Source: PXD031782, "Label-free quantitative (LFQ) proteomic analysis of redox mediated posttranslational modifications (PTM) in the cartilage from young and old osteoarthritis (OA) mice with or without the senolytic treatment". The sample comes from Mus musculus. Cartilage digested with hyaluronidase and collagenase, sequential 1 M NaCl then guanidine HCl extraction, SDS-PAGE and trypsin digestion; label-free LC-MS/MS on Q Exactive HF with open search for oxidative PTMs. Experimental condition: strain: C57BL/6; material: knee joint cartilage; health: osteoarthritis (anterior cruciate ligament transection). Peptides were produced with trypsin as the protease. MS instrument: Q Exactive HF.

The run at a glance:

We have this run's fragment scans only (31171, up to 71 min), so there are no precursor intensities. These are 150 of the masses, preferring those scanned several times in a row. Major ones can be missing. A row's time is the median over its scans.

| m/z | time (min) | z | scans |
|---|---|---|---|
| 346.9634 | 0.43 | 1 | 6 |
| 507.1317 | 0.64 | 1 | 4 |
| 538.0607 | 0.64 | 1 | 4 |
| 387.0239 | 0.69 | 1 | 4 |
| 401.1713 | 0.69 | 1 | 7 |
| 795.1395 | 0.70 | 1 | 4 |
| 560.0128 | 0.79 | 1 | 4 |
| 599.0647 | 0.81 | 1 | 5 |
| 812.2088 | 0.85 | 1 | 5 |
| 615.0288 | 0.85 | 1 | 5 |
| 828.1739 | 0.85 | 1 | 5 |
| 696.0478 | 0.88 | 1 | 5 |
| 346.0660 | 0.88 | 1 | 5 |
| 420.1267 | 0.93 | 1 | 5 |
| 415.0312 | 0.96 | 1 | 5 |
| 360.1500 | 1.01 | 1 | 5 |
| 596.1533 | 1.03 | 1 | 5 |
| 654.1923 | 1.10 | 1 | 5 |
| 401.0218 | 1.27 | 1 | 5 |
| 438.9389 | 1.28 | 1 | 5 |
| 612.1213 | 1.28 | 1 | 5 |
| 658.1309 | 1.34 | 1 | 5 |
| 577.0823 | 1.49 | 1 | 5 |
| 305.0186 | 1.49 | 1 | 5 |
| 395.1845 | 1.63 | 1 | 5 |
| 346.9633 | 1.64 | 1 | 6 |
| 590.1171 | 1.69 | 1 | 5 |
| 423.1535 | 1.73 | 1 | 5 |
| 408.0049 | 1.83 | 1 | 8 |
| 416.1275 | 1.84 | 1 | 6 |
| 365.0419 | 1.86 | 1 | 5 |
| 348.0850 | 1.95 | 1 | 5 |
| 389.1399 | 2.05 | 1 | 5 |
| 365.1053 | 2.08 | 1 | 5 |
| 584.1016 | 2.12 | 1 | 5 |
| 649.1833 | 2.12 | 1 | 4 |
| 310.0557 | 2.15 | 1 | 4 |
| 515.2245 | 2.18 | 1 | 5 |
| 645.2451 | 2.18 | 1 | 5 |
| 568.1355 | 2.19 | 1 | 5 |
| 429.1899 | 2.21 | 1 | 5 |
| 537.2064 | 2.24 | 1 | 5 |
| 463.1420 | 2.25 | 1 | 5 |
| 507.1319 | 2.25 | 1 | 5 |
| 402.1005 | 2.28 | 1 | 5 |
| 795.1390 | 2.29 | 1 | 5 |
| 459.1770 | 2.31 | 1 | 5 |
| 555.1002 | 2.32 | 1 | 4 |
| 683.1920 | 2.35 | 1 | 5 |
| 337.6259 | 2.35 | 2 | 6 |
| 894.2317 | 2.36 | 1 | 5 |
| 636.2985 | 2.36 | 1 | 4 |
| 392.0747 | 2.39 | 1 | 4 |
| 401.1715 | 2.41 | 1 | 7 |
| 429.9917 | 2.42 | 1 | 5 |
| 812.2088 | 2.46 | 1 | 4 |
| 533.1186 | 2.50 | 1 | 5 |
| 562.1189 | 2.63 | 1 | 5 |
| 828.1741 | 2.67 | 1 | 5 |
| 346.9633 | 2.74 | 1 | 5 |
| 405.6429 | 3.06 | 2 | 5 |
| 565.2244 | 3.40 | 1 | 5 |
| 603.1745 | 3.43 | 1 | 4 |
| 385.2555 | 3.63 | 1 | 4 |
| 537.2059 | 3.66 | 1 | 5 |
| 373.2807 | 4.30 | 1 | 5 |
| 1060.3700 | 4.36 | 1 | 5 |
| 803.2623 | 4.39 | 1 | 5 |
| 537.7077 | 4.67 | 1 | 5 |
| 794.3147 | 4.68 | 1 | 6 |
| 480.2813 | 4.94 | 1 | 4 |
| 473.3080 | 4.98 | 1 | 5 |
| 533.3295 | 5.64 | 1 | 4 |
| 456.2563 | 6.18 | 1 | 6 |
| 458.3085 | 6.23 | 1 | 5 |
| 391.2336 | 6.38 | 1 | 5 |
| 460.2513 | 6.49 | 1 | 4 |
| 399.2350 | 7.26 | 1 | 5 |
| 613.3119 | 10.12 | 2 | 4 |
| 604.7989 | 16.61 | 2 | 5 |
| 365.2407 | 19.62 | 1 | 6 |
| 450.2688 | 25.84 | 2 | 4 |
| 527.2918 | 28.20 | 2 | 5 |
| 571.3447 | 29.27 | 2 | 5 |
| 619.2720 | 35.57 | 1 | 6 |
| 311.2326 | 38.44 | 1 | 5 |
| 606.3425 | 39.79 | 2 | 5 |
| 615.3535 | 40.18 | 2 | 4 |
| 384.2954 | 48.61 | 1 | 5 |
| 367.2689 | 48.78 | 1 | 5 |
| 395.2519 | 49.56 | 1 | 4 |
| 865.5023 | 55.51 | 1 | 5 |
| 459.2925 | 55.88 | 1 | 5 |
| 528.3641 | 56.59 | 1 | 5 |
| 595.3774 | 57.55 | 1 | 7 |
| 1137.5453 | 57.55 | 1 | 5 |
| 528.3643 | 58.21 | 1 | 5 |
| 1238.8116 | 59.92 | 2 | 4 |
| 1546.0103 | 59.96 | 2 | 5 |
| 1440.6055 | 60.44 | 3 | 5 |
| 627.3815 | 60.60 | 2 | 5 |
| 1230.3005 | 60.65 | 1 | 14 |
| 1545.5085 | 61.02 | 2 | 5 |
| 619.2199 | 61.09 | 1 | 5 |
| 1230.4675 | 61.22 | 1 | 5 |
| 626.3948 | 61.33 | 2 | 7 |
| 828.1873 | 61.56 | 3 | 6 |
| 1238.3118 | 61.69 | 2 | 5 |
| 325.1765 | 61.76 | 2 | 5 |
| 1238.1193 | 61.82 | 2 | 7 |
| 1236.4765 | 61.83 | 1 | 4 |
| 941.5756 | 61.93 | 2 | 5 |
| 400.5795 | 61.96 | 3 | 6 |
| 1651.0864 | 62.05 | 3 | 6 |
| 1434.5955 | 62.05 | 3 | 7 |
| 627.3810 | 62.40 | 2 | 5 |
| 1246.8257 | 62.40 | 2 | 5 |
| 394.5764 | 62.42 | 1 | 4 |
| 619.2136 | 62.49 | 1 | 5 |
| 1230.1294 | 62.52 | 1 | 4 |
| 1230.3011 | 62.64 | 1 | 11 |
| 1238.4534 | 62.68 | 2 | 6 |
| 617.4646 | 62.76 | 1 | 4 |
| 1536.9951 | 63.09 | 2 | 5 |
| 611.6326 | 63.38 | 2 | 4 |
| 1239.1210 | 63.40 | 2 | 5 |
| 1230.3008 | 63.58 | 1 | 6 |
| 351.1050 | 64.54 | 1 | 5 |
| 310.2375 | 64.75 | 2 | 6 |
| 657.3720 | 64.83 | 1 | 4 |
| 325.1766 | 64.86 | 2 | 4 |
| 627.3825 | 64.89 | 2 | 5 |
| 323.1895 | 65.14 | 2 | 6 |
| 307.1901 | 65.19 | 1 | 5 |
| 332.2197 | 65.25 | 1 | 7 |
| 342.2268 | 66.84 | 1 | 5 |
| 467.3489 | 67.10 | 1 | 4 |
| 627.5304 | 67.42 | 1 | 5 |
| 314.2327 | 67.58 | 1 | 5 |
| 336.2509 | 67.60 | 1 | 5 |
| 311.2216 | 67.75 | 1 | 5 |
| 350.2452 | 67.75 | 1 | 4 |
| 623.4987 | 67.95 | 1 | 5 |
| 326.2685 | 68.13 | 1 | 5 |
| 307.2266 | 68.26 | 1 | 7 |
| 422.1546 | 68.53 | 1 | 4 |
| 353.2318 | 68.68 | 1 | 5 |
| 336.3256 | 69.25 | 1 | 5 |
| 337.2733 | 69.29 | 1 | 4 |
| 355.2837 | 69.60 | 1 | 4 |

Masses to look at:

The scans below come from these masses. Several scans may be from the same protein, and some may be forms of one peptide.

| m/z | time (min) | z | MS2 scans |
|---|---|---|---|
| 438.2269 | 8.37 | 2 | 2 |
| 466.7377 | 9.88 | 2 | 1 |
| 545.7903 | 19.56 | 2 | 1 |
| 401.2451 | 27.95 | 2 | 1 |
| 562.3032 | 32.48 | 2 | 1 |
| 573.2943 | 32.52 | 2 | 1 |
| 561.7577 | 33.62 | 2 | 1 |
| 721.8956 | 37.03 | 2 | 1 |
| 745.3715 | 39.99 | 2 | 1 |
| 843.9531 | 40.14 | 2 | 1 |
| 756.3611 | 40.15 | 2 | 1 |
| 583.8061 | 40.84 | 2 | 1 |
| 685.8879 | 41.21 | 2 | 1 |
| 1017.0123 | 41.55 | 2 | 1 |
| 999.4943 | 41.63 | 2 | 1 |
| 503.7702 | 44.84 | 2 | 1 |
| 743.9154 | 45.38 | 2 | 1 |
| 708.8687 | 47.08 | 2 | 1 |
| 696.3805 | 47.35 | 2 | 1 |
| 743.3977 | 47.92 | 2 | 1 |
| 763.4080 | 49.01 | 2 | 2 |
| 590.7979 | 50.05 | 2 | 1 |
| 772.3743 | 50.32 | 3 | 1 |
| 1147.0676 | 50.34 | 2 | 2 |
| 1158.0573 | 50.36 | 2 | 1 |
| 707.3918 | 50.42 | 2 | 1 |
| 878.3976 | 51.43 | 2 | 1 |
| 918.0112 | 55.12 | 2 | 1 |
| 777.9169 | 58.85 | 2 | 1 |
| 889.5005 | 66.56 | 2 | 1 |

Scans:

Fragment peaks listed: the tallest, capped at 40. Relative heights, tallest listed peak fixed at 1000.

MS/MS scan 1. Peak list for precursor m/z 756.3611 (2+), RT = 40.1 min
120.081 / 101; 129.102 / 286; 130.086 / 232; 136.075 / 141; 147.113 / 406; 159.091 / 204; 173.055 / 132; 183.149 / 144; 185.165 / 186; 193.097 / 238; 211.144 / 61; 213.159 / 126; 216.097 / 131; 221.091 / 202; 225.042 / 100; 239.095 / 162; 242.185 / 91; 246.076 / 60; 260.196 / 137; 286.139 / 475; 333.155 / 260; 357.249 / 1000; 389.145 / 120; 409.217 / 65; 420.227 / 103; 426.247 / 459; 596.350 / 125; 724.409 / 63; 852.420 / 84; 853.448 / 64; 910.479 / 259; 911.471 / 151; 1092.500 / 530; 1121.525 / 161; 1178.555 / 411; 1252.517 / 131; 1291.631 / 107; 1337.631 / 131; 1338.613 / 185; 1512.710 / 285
Matches:
- GYLGPEQLPDC(+57.02)LK + a sodium ion in place of a proton (+21.982 Da) (site open) (90%)
From: Malate dehydrogenase, mitochondrial (Mdh2, P08249)
Annotation: 1092.500 b10; 1178.555 y10; 147.113 y1; 129.102 y1-H2O; 193.097 a2; 130.086 y1-NH3; 221.091 b2; 1121.525 y9; 136.075 imm Y; 260.196 y2; 1252.517 b11; 1291.631 y11; 420.227 y3; 242.185 y2-H2O

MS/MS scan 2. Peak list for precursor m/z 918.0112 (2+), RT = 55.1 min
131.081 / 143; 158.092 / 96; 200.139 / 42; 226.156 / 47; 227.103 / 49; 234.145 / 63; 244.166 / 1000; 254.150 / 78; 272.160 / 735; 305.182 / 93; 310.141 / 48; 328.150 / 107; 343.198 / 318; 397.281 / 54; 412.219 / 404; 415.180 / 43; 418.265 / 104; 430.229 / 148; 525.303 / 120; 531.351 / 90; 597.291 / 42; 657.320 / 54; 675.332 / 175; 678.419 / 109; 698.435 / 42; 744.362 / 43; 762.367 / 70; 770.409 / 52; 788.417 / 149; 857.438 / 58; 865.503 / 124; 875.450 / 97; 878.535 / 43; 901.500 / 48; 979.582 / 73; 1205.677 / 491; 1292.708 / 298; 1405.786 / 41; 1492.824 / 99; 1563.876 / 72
Matches:
- (+57.02)-TLASLSPETSLFIIASK (70%)
From: Glucose-6-phosphate isomerase (Gpi, P06745), if the peptide is right
Annotation: 244.166 a2; 272.160 b2; 1205.677 y11; 412.219 b4-H2O; 343.198 b3; 1292.708 y12; 675.332 PETSLF internal; 430.229 b4; 131.081 a1; 525.303 b5-H2O; 678.419 y6; 328.150 PET internal; 418.265 y4; 1492.824 y14; 305.182 y3; 531.351 y5; 254.150 b2-H2O; 979.582 y9; 1563.876 y15; 234.145 y2; 227.103 PE internal; 310.141 PET-H2O internal; 878.535 y8; 415.180 SPET internal; 1405.786 y13

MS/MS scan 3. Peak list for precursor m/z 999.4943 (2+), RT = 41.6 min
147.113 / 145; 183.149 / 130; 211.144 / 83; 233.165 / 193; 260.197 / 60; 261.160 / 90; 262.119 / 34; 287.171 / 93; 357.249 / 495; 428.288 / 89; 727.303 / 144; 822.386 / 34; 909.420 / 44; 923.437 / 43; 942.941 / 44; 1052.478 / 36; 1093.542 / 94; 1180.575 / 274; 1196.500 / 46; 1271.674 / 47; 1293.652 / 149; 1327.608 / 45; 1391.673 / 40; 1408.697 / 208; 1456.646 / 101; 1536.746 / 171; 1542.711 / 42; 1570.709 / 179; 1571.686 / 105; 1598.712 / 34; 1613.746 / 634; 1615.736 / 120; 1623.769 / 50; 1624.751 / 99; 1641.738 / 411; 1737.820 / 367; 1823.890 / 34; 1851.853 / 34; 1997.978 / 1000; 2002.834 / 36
Matches:
- IFNSGADLSGITEENAPLK + a sodium ion in place of a proton (+21.982 Da) (site open) (90%)
From: Alpha-1-antitrypsin 1-5 (Serpina1e, Q00898)
Annotation: 1997.978 prec; 357.249 y3; 1641.738 b16; 1737.820 y17; 1180.575 y11; 1408.697 y13; 233.165 a2; 1570.709 b15; 1536.746 y15; 1293.652 y12; 147.113 y1; 183.149 PL-CO internal; 1456.646 b14; 1093.542 y10; 261.160 b2; 428.288 y4; 211.144 PL internal; 260.197 y2; 1623.769 y16; 1327.608 b13; 942.941 y18++; 923.437 y8; 1391.673 y13-NH3; 262.119 FN internal; 1851.853 b18; 822.386 y7

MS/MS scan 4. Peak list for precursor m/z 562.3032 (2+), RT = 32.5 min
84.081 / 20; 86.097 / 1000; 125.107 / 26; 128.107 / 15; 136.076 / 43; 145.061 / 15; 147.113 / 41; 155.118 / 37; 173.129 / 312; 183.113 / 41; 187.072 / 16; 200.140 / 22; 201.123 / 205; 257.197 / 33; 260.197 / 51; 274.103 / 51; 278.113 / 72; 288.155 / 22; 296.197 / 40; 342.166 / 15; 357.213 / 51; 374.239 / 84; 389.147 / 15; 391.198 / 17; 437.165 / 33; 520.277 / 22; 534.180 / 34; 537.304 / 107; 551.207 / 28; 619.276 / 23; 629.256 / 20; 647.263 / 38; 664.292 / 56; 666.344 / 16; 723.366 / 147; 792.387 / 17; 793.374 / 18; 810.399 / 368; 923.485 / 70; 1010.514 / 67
Matches:
- LSISGEYNLK (99%)
From: Alpha-1-antitrypsin 1-1 (Serpina1a, P07758) (or a close relative)
Annotation: 86.097 imm L/I; 810.399 y7; 173.129 a2; 201.123 b2; 723.366 y6; 537.304 y4; 374.239 y3; 278.113 YN internal; 923.485 y8; 1010.514 y9; 274.103 SGE internal; 357.213 y3-NH3; 260.197 y2; 136.076 imm Y; 147.113 y1; 183.113 b2-H2O; 296.197 b3-H2O; 437.165 SGEY internal; 520.277 y4-NH3; 288.155 SIS internal; 84.081 imm K-NH3; 793.374 y7-NH3; 391.198 YNL internal; 792.387 y7-H2O; 666.344 y5; 187.072 GE internal; 145.061 SG internal

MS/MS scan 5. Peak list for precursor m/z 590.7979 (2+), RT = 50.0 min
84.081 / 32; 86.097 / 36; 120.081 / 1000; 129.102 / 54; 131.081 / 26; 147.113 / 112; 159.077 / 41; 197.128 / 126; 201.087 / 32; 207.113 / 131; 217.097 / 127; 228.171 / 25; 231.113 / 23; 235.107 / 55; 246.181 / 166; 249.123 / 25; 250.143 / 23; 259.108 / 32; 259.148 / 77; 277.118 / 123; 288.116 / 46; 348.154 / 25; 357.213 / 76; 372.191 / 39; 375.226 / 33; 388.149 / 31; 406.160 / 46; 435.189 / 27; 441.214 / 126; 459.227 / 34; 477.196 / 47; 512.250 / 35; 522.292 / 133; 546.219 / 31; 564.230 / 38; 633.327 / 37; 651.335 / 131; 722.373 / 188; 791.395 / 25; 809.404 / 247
Matches:
- (-17.03)-QIFSAEFEVK (99%)
From: Complement C3 (C3, P01027)
Annotation: 120.081 imm F; 809.404 y7; 722.373 y6; 246.181 y2; 522.292 y4; 207.113 b2-H2O; 651.335 y5; 217.097 FS-H2O internal; 441.214 b4-H2O; 197.128 a2; 277.118 EF internal; 147.113 y1; 357.213 y3-H2O; 235.107 FS internal; 129.102 y1-H2O; 477.196 AEFE internal; 406.160 EFE internal; 288.116 SAE internal; 159.077 SA internal; 372.191 b3; 633.327 y5-H2O; 86.097 imm L/I; 512.250 b5-H2O; 459.227 b4; 375.226 y3; 84.081 imm K-NH3; 201.087 AE internal; 259.108 EF-H2O internal; 388.149 EFE-H2O internal; 435.189 FSAE internal; 131.081 SA-CO internal; 249.123 EF-CO internal; 228.171 y2-H2O; 348.154 AEF internal; 791.395 y7-H2O

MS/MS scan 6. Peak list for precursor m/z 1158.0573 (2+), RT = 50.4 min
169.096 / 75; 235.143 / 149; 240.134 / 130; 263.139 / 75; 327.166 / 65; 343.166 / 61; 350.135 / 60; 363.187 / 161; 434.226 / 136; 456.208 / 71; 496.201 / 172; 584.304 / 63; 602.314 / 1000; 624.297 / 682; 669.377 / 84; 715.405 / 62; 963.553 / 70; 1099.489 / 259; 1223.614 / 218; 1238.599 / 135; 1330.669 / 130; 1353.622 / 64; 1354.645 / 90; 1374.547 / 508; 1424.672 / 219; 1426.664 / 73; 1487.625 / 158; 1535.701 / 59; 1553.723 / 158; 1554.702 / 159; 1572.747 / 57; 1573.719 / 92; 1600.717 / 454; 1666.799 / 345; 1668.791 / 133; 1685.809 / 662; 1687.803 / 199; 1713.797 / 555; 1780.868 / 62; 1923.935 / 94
Matches:
- VYEGSILEADC(+57.02)DILIPAASEK and a sodium ion in place of a proton (+21.982 Da), position not fixed by the fragments (90%)
From: Glutamate dehydrogenase 1, mitochondrial (Glud1, P26443)
Annotation: 602.314 y6; 1685.809 a15; 1713.797 b15; 1374.547 b12; 1600.717 b14; 1666.799 y15; 1099.489 b10; 1424.672 y13; 363.187 y3; 1553.723 y14; 1487.625 b13; 235.143 a2; 434.226 y4; 240.134 PAA internal; 1923.935 y18; 169.096 PA internal; 263.139 b2; 456.208 PAASE internal; 327.166 PAAS internal; 1353.622 y12; 584.304 y6-H2O; 715.405 y7; 350.135 YEG internal; 1535.701 y14-H2O

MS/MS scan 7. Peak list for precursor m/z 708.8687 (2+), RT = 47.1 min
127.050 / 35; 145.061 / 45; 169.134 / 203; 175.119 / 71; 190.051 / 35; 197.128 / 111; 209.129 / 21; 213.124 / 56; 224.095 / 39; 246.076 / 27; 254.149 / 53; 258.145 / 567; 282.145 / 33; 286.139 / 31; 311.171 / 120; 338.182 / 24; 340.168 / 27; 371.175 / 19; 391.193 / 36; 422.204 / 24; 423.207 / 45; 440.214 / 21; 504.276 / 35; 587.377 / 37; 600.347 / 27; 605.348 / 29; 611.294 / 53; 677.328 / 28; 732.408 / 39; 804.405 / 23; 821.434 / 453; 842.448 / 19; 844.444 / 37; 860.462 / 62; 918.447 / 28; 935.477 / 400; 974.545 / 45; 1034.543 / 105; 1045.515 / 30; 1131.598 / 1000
Matches:
- (+57.02)-DIPVNPLC(+57.02)IYR (70%)
From: Antithrombin-III (Serpinc1, P32261), if the peptide is right
Annotation: 1131.598 y9; 258.145 a2; 821.434 y6; 935.477 y7; 169.134 PV-CO internal; 311.171 PVN internal; 197.128 PV internal; 1034.543 y8; 175.119 y1; 611.294 y4; 145.061 a1; 286.139 b2; 918.447 y7-NH3; 338.182 y2; 804.405 y6-NH3; 371.175 PLC(+57.02) internal

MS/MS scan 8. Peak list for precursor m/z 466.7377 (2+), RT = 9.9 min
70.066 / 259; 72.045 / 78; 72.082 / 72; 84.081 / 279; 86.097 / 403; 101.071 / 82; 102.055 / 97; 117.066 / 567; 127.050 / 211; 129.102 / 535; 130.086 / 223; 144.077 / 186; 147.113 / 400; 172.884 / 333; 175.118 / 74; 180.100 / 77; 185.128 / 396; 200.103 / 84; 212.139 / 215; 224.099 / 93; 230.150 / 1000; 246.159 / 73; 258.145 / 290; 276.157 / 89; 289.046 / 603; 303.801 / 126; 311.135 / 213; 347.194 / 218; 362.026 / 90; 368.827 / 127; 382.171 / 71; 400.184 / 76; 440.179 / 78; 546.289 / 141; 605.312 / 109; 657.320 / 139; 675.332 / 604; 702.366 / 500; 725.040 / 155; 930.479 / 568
Matches:
- (+57.02)-SLEAQAEK (65%)
From: Tropomyosin alpha-1 chain (Tpm1, P58771) (or a close relative), if the peptide is right
Annotation: 230.150 a2; 675.332 y6; 117.066 a1; 129.102 y1-H2O; 86.097 imm L/I; 147.113 y1; 258.145 b2; 84.081 imm K-NH3; 130.086 y1-NH3; 347.194 y3; 546.289 y5; 657.320 b6; 102.055 imm E; 276.157 y2; 200.103 AQ internal; 101.071 imm Q; 400.184 EAQA internal

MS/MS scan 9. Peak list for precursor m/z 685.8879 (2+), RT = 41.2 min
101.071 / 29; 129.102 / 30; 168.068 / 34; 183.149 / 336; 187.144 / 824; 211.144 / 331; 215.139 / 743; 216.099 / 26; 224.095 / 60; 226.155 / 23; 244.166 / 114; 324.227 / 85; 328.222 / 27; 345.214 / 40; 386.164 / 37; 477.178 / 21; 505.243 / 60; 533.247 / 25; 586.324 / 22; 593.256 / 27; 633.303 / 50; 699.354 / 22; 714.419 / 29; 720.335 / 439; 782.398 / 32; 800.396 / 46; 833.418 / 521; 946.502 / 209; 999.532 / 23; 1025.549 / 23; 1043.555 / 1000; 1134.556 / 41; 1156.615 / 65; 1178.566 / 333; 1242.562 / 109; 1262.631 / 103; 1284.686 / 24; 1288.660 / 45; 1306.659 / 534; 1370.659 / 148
Matches:
- TIIPLISQC(+57.02)TPK (99%)
From: Malate dehydrogenase, mitochondrial (Mdh2, P08249)
Annotation: 1043.555 y9; 187.144 a2; 215.139 b2; 833.418 y7; 720.335 y6; 183.149 IP-CO internal; 211.144 IP internal; 946.502 y8; 244.166 y2; 324.227 IIP internal; 505.243 y4; 633.303 y5; 345.214 y3; 129.102 y1-H2O; 101.071 imm Q; 328.222 b3; 216.099 SQ internal; 226.155 y2-H2O; 1025.549 y9-H2O; 699.354 PLISQC(+57.02) internal; 477.178 SQC(+57.02)T internal

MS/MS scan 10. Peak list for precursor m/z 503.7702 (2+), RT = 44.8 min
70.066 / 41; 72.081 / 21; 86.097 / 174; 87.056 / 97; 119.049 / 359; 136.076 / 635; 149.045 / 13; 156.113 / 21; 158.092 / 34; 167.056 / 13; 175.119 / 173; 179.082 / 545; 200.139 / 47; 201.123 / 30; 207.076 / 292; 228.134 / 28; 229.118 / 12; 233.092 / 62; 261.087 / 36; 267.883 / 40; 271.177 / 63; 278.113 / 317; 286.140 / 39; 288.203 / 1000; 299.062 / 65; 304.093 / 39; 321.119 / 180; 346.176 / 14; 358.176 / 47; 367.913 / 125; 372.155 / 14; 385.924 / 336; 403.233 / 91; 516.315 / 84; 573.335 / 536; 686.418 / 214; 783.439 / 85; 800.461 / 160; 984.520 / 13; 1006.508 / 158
Matches:
- (+43.01)-YNLGLDLR (90%)
From: Glutamate dehydrogenase 1, mitochondrial (Glud1, P26443)
Annotation: 288.203 y2; 136.076 imm Y; 179.082 a1; 573.335 y5; 207.076 b1; 686.418 y6; 321.119 b2; 86.097 imm L/I; 175.119 y1; 800.461 y7; 87.056 imm N; 403.233 y3; 783.439 y7-NH3; 516.315 y4; 271.177 y2-NH3; 200.139 NL-CO internal; 286.140 GLD internal; 304.093 b2-NH3; 158.092 y1-NH3; 201.123 LD-CO internal; 228.134 NL internal; 229.118 LD internal

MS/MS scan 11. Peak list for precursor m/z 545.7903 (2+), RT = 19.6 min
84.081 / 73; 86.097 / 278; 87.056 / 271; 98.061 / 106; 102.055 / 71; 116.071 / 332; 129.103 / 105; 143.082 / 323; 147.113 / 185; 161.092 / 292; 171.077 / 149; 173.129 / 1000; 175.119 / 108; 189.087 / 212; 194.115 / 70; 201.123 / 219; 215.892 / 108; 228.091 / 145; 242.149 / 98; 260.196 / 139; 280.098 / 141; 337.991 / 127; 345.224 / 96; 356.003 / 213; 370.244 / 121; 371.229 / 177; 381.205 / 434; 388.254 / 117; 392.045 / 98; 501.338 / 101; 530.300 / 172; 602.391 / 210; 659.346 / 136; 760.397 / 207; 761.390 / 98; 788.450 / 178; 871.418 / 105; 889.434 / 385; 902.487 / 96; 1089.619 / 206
Matches:
- STNGETIQLK (99%)
From: Osteomodulin (Omd, O35103)
Annotation: 161.092 a2; 86.097 imm L/I; 87.056 imm N; 189.087 b2; 602.391 y5; 147.113 y1; 788.450 y7; 371.229 y3-NH3; 171.077 b2-H2O; 260.196 y2; 370.244 y3-H2O; 388.254 y3; 129.103 y1-H2O; 501.338 y4; 902.487 y8; 84.081 imm K-NH3; 102.055 imm E

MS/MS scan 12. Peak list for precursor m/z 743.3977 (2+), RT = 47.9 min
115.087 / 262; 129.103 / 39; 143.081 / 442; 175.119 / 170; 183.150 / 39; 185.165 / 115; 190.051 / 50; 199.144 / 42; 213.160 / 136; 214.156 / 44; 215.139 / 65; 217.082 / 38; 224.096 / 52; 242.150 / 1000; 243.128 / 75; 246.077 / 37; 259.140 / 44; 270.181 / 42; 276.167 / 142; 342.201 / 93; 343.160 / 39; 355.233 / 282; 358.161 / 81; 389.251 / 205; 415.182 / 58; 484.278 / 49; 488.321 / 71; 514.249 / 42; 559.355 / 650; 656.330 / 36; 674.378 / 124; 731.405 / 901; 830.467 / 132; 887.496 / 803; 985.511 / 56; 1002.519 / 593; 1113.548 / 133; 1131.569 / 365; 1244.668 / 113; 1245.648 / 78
Matches:
- (+43.01)-VVIEDGVGDAVLTR (90%)
From: Complement C3 (C3, P01027)
Annotation: 242.150 b2; 731.405 y7; 887.496 y9; 559.355 y5; 1002.519 y10; 143.081 b1; 1131.569 y11; 355.233 b3; 115.087 a1; 389.251 y3; 175.119 y1; 276.167 y2; 213.160 VI internal; 1113.548 y11-H2O; 830.467 y8; 674.378 y6; 185.165 VI-CO internal; 1244.668 y12; 342.201 VIE internal; 358.161 IED internal; 488.321 y4; 215.139 LT internal; 415.182 IEDG internal; 985.511 y10-NH3; 484.278 b4; 214.156 a2; 259.140 y2-NH3; 343.160 VGDA internal; 656.330 b6

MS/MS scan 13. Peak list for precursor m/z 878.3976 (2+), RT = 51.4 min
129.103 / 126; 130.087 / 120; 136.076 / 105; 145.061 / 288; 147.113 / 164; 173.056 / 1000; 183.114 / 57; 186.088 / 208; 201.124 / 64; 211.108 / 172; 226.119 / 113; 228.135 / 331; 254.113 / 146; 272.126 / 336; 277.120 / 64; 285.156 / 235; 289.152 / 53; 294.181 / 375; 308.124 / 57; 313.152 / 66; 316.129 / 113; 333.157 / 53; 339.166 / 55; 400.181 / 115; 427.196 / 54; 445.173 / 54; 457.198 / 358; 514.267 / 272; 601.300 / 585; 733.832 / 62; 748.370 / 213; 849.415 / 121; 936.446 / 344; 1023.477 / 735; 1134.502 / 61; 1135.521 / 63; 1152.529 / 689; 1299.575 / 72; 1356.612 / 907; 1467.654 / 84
Matches:
- (+43.01)-EVQGFESSTFSGYFK (90%)
From: Gelsolin (Gsn, P13020)
Annotation: 173.056 b1; 1356.612 y12; 1023.477 y9; 1152.529 y10; 601.300 y5; 294.181 y2; 457.198 b4; 936.446 y8; 272.126 b2; 228.135 VQ internal; 145.061 a1; 514.267 y4; 285.156 VQG internal; 748.370 y6; 186.088 QG internal; 147.113 y1; 254.113 b2-H2O; 129.103 y1-H2O; 849.415 y7; 130.087 y1-NH3; 400.181 b3; 136.076 imm Y; 1467.654 y13-NH3; 1299.575 y11; 277.120 FE internal; 733.832 y13-H2O++; 1134.502 y10-H2O; 308.124 SGY internal; 333.157 QGF internal

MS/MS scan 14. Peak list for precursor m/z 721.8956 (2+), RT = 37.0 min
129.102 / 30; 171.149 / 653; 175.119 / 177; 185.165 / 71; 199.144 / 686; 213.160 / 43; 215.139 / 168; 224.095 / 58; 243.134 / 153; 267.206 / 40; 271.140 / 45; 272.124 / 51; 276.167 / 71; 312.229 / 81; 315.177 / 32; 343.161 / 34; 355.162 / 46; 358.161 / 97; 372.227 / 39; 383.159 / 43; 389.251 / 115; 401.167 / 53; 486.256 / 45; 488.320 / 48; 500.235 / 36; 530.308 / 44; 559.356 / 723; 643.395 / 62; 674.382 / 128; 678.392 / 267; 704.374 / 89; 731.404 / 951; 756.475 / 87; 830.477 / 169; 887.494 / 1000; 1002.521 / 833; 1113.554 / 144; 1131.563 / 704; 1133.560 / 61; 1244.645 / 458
Against scan 12, the neutral mass is about 43.00 Da lighter. Shared peaks include that scan's y5, y6, y7, y8, y9, y10, y11 and y12. Moved by the same mass: scan 12's b2 to 199.144, b3 to 312.229.
Matches:
- VVIEDGVGDAVLTR (99%)
From: Complement C3 (C3, P01027)
Annotation: 887.494 y9; 731.404 y7; 1002.521 y10; 559.356 y5; 1131.563 y11; 199.144 b2; 171.149 a2; 1244.645 y12; 175.119 y1; 830.477 y8; 215.139 LT internal; 243.134 IE internal; 1113.554 y11-H2O; 674.382 y6; 389.251 y3; 358.161 IED internal; 312.229 b3; 185.165 VI-CO internal; 276.167 y2; 401.167 EDGV internal; 272.124 DGV internal; 488.320 y4; 213.160 VI internal; 372.227 y3-NH3; 343.161 VGDA internal

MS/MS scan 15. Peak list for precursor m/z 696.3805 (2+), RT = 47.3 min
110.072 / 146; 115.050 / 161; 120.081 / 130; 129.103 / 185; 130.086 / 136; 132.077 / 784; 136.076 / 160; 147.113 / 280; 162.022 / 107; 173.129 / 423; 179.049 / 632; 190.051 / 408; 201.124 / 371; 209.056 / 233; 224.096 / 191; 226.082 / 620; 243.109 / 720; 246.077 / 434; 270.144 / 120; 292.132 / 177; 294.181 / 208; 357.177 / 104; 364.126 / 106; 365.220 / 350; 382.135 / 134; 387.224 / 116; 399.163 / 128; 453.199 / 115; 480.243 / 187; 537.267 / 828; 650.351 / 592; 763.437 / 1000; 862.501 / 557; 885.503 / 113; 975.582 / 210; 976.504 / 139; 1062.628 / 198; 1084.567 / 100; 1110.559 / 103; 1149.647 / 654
Matches:
- NQSSLVLIGDAFK (99%)
From: Myomesin 2 (Myom2, Q14BI5)
Annotation: 763.437 y7; 537.267 y5; 243.109 b2; 1149.647 y11; 226.082 b2-NH3; 650.351 y6; 862.501 y8; 173.129 SL-CO internal; 201.124 SL internal; 365.220 y3; 147.113 y1; 975.582 y9; 294.181 y2; 1062.628 y10; 480.243 y4; 129.103 y1-H2O; 130.086 y1-NH3; 120.081 imm F; 399.163 b4-H2O; 387.224 SSLV internal; 357.177 IGDA internal

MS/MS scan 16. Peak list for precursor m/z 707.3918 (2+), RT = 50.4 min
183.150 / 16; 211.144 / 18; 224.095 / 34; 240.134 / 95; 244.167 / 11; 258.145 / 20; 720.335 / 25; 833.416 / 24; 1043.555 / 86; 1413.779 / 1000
Matches:
- (+43.01)-TIIPLISQC(+57.02)TPK (40%)
From: Malate dehydrogenase, mitochondrial (Mdh2, P08249), if the peptide is right
Annotation: 1413.779 prec; 240.134 b2-H2O; 1043.555 y9; 720.335 y6; 833.416 y7; 258.145 b2; 244.167 y2

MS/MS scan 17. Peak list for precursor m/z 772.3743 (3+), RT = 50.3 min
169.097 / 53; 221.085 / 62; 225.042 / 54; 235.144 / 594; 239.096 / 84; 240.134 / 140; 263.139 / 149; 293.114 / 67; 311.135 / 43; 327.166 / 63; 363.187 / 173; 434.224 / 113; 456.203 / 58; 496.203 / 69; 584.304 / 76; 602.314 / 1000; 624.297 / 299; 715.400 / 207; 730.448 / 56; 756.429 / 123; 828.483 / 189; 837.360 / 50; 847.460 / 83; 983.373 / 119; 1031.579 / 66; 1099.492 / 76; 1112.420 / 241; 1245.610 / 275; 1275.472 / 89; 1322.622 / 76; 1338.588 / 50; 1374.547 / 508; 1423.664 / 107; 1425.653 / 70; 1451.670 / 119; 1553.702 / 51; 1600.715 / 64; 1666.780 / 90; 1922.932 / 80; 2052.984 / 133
Matches:
- VYEGSILEADC(+57.02)DILIPAASEK, carrying a sodium ion in place of a proton (+21.982 Da) at an undetermined site (40%)
From: Glutamate dehydrogenase 1, mitochondrial (Glud1, P26443), if the peptide is right
Annotation: 602.314 y6; 235.144 a2; 1374.547 b12; 715.400 y7; 828.483 y8; 363.187 y3; 263.139 b2; 240.134 PAA internal; 2052.984 y19; 434.224 y4; 1666.780 y15; 584.304 y6-H2O; 293.114 YE internal; 1600.715 b14; 327.166 PAAS internal; 169.097 PA internal; 1553.702 y14

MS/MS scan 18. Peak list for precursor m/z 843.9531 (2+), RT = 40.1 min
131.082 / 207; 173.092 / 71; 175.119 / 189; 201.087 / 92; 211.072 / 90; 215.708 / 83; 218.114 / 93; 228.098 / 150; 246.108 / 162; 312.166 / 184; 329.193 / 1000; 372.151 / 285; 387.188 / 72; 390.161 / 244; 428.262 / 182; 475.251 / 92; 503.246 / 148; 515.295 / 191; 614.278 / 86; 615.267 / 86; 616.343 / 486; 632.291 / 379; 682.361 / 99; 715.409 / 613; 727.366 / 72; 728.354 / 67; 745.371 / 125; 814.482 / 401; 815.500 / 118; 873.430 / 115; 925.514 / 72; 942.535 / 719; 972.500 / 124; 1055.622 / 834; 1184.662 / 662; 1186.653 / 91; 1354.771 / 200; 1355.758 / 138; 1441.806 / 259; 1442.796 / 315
Matches:
- (+57.02)-TSSGLELQVVTSVPGR (60%)
From: Glutathione reductase, mitochondrial (Gsr, P47791), if the peptide is right
Annotation: 329.193 y3; 1055.622 y10; 942.535 y9; 1184.662 y11; 715.409 y7; 616.343 y6; 814.482 y8; 632.291 b6; 372.151 b4-H2O; 1441.806 y14; 390.161 b4; 131.082 a1; 1354.771 y13; 515.295 y5; 175.119 y1; 312.166 y3-NH3; 428.262 y4; 246.108 b2; 228.098 b2-H2O; 503.246 b5; 745.371 b7; 972.500 b9; 873.430 b8; 218.114 a2; 475.251 a5; 614.278 b6-H2O; 925.514 y9-NH3; 727.366 b7-H2O; 387.188 SGLE internal

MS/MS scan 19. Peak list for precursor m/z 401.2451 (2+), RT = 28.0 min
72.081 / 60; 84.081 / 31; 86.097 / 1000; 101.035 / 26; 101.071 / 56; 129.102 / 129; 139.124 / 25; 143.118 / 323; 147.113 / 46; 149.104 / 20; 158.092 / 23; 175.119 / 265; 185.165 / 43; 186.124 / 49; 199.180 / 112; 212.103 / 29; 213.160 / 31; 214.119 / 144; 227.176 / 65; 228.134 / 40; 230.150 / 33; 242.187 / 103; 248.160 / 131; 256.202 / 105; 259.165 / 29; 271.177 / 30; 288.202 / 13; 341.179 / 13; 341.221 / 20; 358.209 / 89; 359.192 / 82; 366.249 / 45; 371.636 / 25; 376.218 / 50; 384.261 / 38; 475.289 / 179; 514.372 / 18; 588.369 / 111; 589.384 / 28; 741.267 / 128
Matches:
- (+43.01)-GILVQTK (85%)
From: Histone H1.2 (H1-2, P15864)
Annotation: 86.097 imm L/I; 475.289 y4; 214.119 b2; 248.160 y2; 129.102 y1-H2O; 199.180 IL-CO internal; 588.369 y5; 358.209 y3-H2O; 359.192 y3-NH3; 227.176 IL internal; 72.081 imm V; 101.071 imm Q; 376.218 y3; 186.124 a2; 147.113 y1; 185.165 LV-CO internal; 228.134 VQ internal; 230.150 y2-H2O; 84.081 imm K-NH3; 213.160 LV internal; 101.035 b1

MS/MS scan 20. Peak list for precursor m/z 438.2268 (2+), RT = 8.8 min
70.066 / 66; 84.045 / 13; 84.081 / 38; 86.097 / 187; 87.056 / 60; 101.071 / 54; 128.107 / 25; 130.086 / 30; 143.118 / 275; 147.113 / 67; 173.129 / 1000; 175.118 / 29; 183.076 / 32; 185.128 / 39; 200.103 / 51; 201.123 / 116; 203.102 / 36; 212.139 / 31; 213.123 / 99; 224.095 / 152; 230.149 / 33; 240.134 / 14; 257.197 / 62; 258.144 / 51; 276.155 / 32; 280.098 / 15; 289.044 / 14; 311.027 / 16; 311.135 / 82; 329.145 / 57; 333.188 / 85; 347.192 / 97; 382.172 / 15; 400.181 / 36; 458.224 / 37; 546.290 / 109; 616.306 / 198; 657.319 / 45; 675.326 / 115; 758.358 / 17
Matches:
- SLEAQAEK (98%)
From: Tropomyosin alpha-1 chain (Tpm1, P58771) (or a close relative)
Annotation: 173.129 a2; 86.097 imm L/I; 201.123 b2; 675.326 y6; 546.290 y5; 347.192 y3; 311.135 EAQ-H2O internal; 147.113 y1; 329.145 EAQ internal; 101.071 imm Q; 200.103 AQ internal; 258.144 y2-H2O; 657.319 y6-H2O; 84.081 imm K-NH3; 458.224 y4-NH3; 400.181 EAQA internal; 276.155 y2; 130.086 y1-NH3; 84.045 imm E-H2O

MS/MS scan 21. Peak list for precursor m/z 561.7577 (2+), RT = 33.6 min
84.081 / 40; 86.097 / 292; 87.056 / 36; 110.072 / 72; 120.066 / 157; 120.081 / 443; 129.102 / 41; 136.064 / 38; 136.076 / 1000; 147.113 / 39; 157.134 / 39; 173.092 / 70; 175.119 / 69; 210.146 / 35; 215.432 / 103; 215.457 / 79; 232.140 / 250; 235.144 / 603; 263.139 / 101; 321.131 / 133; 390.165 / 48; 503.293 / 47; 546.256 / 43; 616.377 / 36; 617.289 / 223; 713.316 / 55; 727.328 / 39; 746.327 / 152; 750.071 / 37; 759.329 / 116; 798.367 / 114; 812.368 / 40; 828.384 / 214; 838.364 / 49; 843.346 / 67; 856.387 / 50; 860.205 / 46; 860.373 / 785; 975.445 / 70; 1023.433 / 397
Matches: unassigned

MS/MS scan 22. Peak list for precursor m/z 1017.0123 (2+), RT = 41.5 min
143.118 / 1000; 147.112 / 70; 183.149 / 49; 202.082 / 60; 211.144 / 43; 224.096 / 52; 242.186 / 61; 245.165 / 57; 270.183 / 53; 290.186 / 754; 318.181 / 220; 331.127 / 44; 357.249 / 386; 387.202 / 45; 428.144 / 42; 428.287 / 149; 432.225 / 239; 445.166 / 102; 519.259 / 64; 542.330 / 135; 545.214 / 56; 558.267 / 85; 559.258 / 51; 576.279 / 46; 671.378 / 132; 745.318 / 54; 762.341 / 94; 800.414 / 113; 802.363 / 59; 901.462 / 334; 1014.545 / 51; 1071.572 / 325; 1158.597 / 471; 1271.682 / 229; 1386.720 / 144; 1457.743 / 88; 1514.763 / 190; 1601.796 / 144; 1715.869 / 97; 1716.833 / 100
Compared with scan 3, the neutral mass is about 35.04 Da heavier. The peaks in common include that scan's y1, y3 and y4.
Matches:
- (+57.02)-IFNSGADLSGITEENAPLK (60%)
From: Alpha-1-antitrypsin 1-5 (Serpina1e, Q00898), if the peptide is right
Annotation: 143.118 a1; 290.186 a2; 1158.597 y11; 357.249 y3; 901.462 y8; 1071.572 y10; 432.225 b3; 1271.682 y12; 318.181 b2; 1514.763 y15; 428.287 y4; 1386.720 y13; 1601.796 y16; 542.330 y5; 671.378 y6; 800.414 y7; 762.341 b7; 1457.743 y14; 558.267 b5-H2O; 147.112 y1; 519.259 b4; 242.186 y2-H2O; 202.082 NS internal; 745.318 b7-NH3; 559.258 b5-NH3; 1014.545 y9; 183.149 PL-CO internal; 576.279 b5; 331.127 SGAD internal; 211.144 PL internal

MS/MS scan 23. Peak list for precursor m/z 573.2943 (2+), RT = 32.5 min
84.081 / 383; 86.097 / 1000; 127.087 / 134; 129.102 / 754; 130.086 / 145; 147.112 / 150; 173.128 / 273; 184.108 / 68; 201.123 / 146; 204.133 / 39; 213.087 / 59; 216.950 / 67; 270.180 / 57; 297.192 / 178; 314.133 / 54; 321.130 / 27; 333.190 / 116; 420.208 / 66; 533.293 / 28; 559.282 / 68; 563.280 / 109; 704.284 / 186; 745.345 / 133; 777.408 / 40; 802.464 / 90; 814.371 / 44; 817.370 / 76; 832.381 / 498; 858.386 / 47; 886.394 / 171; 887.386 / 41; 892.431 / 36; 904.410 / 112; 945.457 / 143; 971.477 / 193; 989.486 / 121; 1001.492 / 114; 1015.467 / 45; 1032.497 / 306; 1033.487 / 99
Relative to scan 4, this peptide measures about 21.98 Da heavier. Shared peaks include scan 4's b2 and y1. Shifted by that mass: scan 4's y6 to 745.345, y7 to 832.381, y8 to 945.457, y9 to 1032.497.
Matches:
- LSISGEYNLK with a sodium ion in place of a proton (+21.982 Da); the site is not settled (90%)
From: Alpha-1-antitrypsin 1-1 (Serpina1a, P07758) (or a close relative)
Annotation: 86.097 imm L/I; 129.102 y1-H2O; 832.381 y7; 84.081 imm K-NH3; 1032.497 y9; 173.128 a2; 886.394 b8; 147.112 y1; 201.123 b2; 130.086 y1-NH3; 945.457 y8; 745.345 y6; 1015.467 y9-NH3; 814.371 y7-H2O

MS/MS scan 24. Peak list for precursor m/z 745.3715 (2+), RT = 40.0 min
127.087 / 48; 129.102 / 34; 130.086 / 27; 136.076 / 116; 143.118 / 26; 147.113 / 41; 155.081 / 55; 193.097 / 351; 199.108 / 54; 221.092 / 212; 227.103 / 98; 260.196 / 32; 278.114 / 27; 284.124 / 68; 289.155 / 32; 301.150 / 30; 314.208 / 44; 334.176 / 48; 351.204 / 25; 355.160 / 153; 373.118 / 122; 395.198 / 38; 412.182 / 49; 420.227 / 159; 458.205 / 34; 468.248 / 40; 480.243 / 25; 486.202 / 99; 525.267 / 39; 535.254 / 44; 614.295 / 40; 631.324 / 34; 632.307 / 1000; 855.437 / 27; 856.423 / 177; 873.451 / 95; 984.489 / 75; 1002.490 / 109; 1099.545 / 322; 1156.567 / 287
Against scan 1, the neutral mass is about 21.98 Da lighter. Shared peaks include that scan's b2, y1, y2 and y3. Shifted by that mass: scan 1's y9 to 1099.545, y10 to 1156.567.
Matches:
- GYLGPEQLPDC(+57.02)LK (99%)
From: Malate dehydrogenase, mitochondrial (Mdh2, P08249)
Annotation: 632.307 y5; 193.097 a2; 1099.545 y9; 1156.567 y10; 221.092 b2; 856.423 y7-NH3; 420.227 y3; 355.160 PEQ internal; 373.118 PDC(+57.02) internal; 136.076 imm Y; 1002.490 y8; 486.202 LPDC(+57.02) internal; 227.103 PE internal; 873.451 y7; 984.489 y8-H2O; 284.124 GPE internal; 155.081 GP internal; 199.108 PE-CO internal; 412.182 GPEQ internal; 127.087 GP-CO internal; 334.176 b3; 535.254 y4; 147.113 y1; 614.295 y5-H2O; 468.248 PEQL internal; 129.102 y1-H2O; 260.196 y2; 130.086 y1-NH3; 855.437 y7-H2O

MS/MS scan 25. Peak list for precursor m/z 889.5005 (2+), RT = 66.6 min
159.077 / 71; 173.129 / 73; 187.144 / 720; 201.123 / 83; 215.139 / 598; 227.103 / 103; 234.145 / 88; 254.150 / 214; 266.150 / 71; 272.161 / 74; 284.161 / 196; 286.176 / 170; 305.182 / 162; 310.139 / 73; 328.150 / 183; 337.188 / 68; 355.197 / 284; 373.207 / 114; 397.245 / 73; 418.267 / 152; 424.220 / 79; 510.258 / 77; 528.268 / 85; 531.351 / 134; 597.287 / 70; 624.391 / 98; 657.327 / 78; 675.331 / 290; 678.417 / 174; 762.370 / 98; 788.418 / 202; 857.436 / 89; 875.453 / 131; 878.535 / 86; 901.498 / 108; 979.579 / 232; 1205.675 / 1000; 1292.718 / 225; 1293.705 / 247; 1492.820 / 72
Matches:
- TLASLSPETSLFIIASK (99%)
From: Glucose-6-phosphate isomerase (Gpi, P06745)
Annotation: 1205.675 y11; 187.144 a2; 215.139 b2; 675.331 PETSLF internal; 355.197 b4-H2O; 979.579 y9; 1292.718 y12; 254.150 LAS-H2O internal; 328.150 PET internal; 678.417 y6; 286.176 b3; 305.182 y3; 418.267 y4; 531.351 y5; 373.207 b4; 227.103 PE internal; 234.145 y2; 878.535 y8; 528.268 PETSL internal; 201.123 SL internal; 272.161 LAS internal; 173.129 SL-CO internal; 310.139 PET-H2O internal; 1492.820 y14; 159.077 AS internal

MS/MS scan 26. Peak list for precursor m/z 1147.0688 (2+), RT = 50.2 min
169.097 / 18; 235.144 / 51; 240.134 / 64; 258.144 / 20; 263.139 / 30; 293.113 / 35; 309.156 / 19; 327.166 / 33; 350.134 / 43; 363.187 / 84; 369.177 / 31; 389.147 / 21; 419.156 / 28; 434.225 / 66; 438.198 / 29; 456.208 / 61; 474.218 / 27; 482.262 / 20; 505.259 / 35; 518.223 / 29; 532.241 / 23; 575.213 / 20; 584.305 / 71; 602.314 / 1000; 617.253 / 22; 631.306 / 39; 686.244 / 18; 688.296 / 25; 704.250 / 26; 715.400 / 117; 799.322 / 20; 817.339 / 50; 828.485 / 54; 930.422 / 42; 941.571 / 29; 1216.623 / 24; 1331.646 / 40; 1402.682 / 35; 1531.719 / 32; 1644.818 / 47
Against scan 6, the neutral mass is about 21.98 Da lighter. Shared peaks include scan 6's b2, y3, y4, y6 and y7. Shifted by that mass: scan 6's y12 to 1331.646, y13 to 1402.682, y14 to 1531.719, y15 to 1644.818.
Matches:
- VYEGSILEADC(+57.02)DILIPAASEK (99%)
From: Glutamate dehydrogenase 1, mitochondrial (Glud1, P26443)
Annotation: 602.314 y6; 715.400 y7; 363.187 y3; 584.305 y6-H2O; 434.225 y4; 240.134 PAA internal; 456.208 PAASE internal; 828.485 y8; 235.144 a2; 1644.818 y15; 350.134 YEG internal; 1331.646 y12; 631.306 b6-H2O; 293.113 YE internal; 505.259 y5; 1402.682 y13; 327.166 PAAS internal; 1531.719 y14; 263.139 b2; 518.223 b5-H2O; 941.571 y9; 1216.623 y11; 389.147 C(+57.02)DI internal; 258.144 y2-H2O; 169.097 PA internal

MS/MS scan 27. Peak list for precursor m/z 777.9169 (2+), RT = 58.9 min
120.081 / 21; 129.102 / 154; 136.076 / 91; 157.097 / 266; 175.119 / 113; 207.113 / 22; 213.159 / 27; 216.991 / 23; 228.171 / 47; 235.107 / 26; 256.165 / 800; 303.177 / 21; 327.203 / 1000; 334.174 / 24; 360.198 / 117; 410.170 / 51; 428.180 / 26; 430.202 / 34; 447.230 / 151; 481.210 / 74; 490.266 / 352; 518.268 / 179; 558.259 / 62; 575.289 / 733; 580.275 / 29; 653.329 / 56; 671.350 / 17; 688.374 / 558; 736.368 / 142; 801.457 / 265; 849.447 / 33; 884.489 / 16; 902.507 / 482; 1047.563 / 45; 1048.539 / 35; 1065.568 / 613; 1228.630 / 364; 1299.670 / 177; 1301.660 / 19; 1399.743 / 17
Matches:
- (+43.01)-LVAYYTLIGASGQR (90%)
From: Complement C3 (C3, P01027)
Annotation: 327.203 b3; 256.165 b2; 575.289 y6; 1065.568 y10; 688.374 y7; 902.507 y9; 1228.630 y11; 490.266 b4; 157.097 b1; 801.457 y8; 518.268 y5; 1299.670 y12; 129.102 a1; 447.230 y4; 736.368 b6-H2O; 360.198 y3; 175.119 y1; 136.076 imm Y; 558.259 y6-NH3; 653.329 b5; 410.170 YYT-H2O internal; 228.171 a2; 1047.563 y10-H2O; 1048.539 y10-NH3; 430.202 y4-NH3; 849.447 b7-H2O; 235.107 AY internal; 428.180 YYT internal; 334.174 VAY internal; 207.113 AY-CO internal; 303.177 y2; 671.350 y7-NH3; 884.489 y9-H2O

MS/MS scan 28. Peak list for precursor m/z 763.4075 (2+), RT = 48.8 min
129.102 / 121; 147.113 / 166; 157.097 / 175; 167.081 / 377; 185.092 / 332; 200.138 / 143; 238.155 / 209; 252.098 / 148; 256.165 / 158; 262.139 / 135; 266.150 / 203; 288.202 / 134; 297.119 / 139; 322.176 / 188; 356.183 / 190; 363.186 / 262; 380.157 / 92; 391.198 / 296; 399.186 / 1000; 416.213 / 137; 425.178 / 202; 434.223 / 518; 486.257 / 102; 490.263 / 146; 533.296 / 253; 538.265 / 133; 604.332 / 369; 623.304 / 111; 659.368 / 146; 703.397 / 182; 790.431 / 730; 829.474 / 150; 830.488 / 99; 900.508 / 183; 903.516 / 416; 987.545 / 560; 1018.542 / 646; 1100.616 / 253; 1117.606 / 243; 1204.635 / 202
Matches:
- (-17.03)-QLPSVDISVAVATDK (99%)
From: Pyruvate dehydrogenase protein X component, mitochondrial (Pdhx, Q8BKZ9)
Annotation: 399.186 PSVD internal; 790.431 y8; 1018.542 y10; 434.223 y4; 903.516 y9; 167.081 PS-H2O internal; 604.332 y6; 185.092 PS internal; 391.198 b4-H2O; 363.186 y3; 533.296 y5; 1117.606 y11; 1204.635 y12; 322.176 b3; 703.397 y7; 157.097 PS-CO internal; 147.113 y1; 490.263 b5-H2O; 416.213 y4-H2O; 262.139 y2; 129.102 y1-H2O; 623.304 b6

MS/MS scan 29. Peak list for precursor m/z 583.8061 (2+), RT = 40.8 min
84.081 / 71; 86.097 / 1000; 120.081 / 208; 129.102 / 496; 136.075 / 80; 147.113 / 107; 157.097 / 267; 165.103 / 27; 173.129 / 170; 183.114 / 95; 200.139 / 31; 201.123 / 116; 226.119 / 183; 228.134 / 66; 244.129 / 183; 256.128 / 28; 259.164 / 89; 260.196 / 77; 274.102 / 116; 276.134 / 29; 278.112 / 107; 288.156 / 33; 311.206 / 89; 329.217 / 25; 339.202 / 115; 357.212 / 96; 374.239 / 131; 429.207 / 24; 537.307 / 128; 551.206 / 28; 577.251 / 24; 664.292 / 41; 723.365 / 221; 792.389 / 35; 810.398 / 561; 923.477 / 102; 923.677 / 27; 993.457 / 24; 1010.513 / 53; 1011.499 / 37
Relative to scan 4, the neutral mass is about 43.01 Da heavier. Recurring here: scan 4's y1, y2, y3, y4, y6, y7, y8 and y9. Moved by the same mass: that scan's b2 to 244.129.
Matches:
- (+43.01)-LSISGEYNLK (90%)
From: Alpha-1-antitrypsin 1-1 (Serpina1a, P07758) (or a close relative)
Annotation: 86.097 imm L/I; 810.398 y7; 129.102 a1; 157.097 b1; 723.365 y6; 244.129 b2; 226.119 b2-H2O; 173.129 SI-CO internal; 374.239 y3; 537.307 y4; 274.102 SGE internal; 201.123 SI internal; 339.202 b3-H2O; 147.113 y1; 278.112 YN internal; 923.477 y8; 357.212 b3; 183.114 SI-H2O internal; 136.075 imm Y; 260.196 y2; 84.081 imm K-NH3; 228.134 NL internal; 1010.513 y9; 792.389 y7-H2O; 288.156 SIS internal; 200.139 NL-CO internal; 329.217 a3

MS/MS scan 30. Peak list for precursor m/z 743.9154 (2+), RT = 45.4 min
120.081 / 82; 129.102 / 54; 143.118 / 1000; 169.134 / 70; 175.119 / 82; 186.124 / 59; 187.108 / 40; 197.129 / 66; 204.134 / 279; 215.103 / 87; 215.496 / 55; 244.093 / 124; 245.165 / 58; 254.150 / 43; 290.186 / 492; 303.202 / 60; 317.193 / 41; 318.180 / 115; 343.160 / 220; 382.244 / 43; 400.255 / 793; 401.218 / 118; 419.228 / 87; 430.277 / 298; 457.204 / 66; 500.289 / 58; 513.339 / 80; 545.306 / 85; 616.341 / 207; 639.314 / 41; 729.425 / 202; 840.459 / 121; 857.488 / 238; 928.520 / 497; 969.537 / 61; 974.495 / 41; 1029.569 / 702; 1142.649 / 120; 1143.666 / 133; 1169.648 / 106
Matches:
- (+57.02)-IFTVDNNLLPVGK (75%)
From: Complement C3 (C3, P01027), if the peptide is right
Annotation: 143.118 a1; 400.255 y4; 290.186 a2; 204.134 y2; 401.218 b3-H2O; 318.180 b2; 1169.648 y11; 215.103 VD internal; 419.228 b3; 120.081 imm F; 513.339 y5; 169.134 PV-CO internal; 197.129 PV internal; 457.204 DNNL internal; 969.537 y9; 303.202 y3; 186.124 y2-H2O; 500.289 b4-H2O; 129.102 y1-H2O; 382.244 y4-H2O; 254.150 PVG internal; 974.495 b8; 187.108 y2-NH3

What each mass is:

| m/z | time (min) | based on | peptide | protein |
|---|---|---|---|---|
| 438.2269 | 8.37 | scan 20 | SLEAQAEK | Tpm1 (or a close relative) |
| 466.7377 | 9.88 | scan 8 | (+57.02)-SLEAQAEK (uncertain) | Tpm1 (or a close relative), if the peptide is right |
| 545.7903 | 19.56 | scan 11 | STNGETIQLK | Omd |
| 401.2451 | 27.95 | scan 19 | (+43.01)-GILVQTK | H1-2 |
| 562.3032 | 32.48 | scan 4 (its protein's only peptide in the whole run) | LSISGEYNLK | Serpina1a (or a close relative) (rests on one peptide) |
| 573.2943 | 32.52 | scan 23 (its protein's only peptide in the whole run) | LSISGEYNLK, carrying a sodium ion in place of a proton (+21.982 Da) at an undetermined site | Serpina1a (or a close relative) (rests on one peptide) |
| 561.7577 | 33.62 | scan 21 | not assigned | - |
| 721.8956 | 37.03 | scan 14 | VVIEDGVGDAVLTR | C3 |
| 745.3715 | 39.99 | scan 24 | GYLGPEQLPDC(+57.02)LK | Mdh2 |
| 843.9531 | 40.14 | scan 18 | (+57.02)-TSSGLELQVVTSVPGR (uncertain) | Gsr, if the peptide is right |
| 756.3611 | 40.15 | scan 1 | GYLGPEQLPDC(+57.02)LK, carrying a sodium ion in place of a proton (+21.982 Da) at an undetermined site | Mdh2 |
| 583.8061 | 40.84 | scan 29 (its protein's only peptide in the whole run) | (+43.01)-LSISGEYNLK | Serpina1a (or a close relative) (rests on one peptide) |
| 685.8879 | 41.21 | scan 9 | TIIPLISQC(+57.02)TPK | Mdh2 |
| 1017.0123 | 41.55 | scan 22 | (+57.02)-IFNSGADLSGITEENAPLK (uncertain) | Serpina1e, if the peptide is right |
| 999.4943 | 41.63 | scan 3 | IFNSGADLSGITEENAPLK, carrying a sodium ion in place of a proton (+21.982 Da) at an undetermined site | Serpina1e |
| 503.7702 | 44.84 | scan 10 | (+43.01)-YNLGLDLR | Glud1 |
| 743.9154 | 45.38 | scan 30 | (+57.02)-IFTVDNNLLPVGK (uncertain) | C3, if the peptide is right |
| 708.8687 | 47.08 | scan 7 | (+57.02)-DIPVNPLC(+57.02)IYR (uncertain) | Serpinc1, if the peptide is right |
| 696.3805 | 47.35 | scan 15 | NQSSLVLIGDAFK | Myom2 |
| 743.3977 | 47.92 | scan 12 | (+43.01)-VVIEDGVGDAVLTR | C3 |
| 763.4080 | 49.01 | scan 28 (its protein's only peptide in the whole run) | (-17.03)-QLPSVDISVAVATDK | Pdhx (rests on one peptide) |
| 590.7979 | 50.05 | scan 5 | (-17.03)-QIFSAEFEVK | C3 |
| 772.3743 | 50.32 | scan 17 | VYEGSILEADC(+57.02)DILIPAASEK + a sodium ion in place of a proton (+21.982 Da) (site open) (only a guess) | Glud1, if the peptide is right |
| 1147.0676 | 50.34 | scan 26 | VYEGSILEADC(+57.02)DILIPAASEK | Glud1 |
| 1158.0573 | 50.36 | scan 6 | VYEGSILEADC(+57.02)DILIPAASEK, carrying a sodium ion in place of a proton (+21.982 Da) at an undetermined site | Glud1 |
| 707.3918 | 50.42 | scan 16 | (+43.01)-TIIPLISQC(+57.02)TPK (only a guess) | Mdh2, if the peptide is right |
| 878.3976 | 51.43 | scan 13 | (+43.01)-EVQGFESSTFSGYFK | Gsn |
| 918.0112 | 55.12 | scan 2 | (+57.02)-TLASLSPETSLFIIASK (uncertain) | Gpi, if the peptide is right |
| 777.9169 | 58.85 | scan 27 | (+43.01)-LVAYYTLIGASGQR | C3 |
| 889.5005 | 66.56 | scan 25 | TLASLSPETSLFIIASK | Gpi |

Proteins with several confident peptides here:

- Scans 1, 9 and 24: 2 peptides of Malate dehydrogenase, mitochondrial (Mdh2, P08249). These scans cover residues 79-91 and 204-215 of its 338 residues. Scan 16 may belong here too.
- Scans 5, 12, 14 and 27: 3 peptides of Complement C3 (C3, P01027). These scans cover residues 217-226, 292-305 and 531-544 of its 1663 residues. Scan 30 may belong here too.
- Scans 6, 10 and 26: 2 peptides of Glutamate dehydrogenase 1, mitochondrial (Glud1, P26443). These scans cover residues 366-386 and 528-535 of its 558 residues. Scan 17 may belong here too.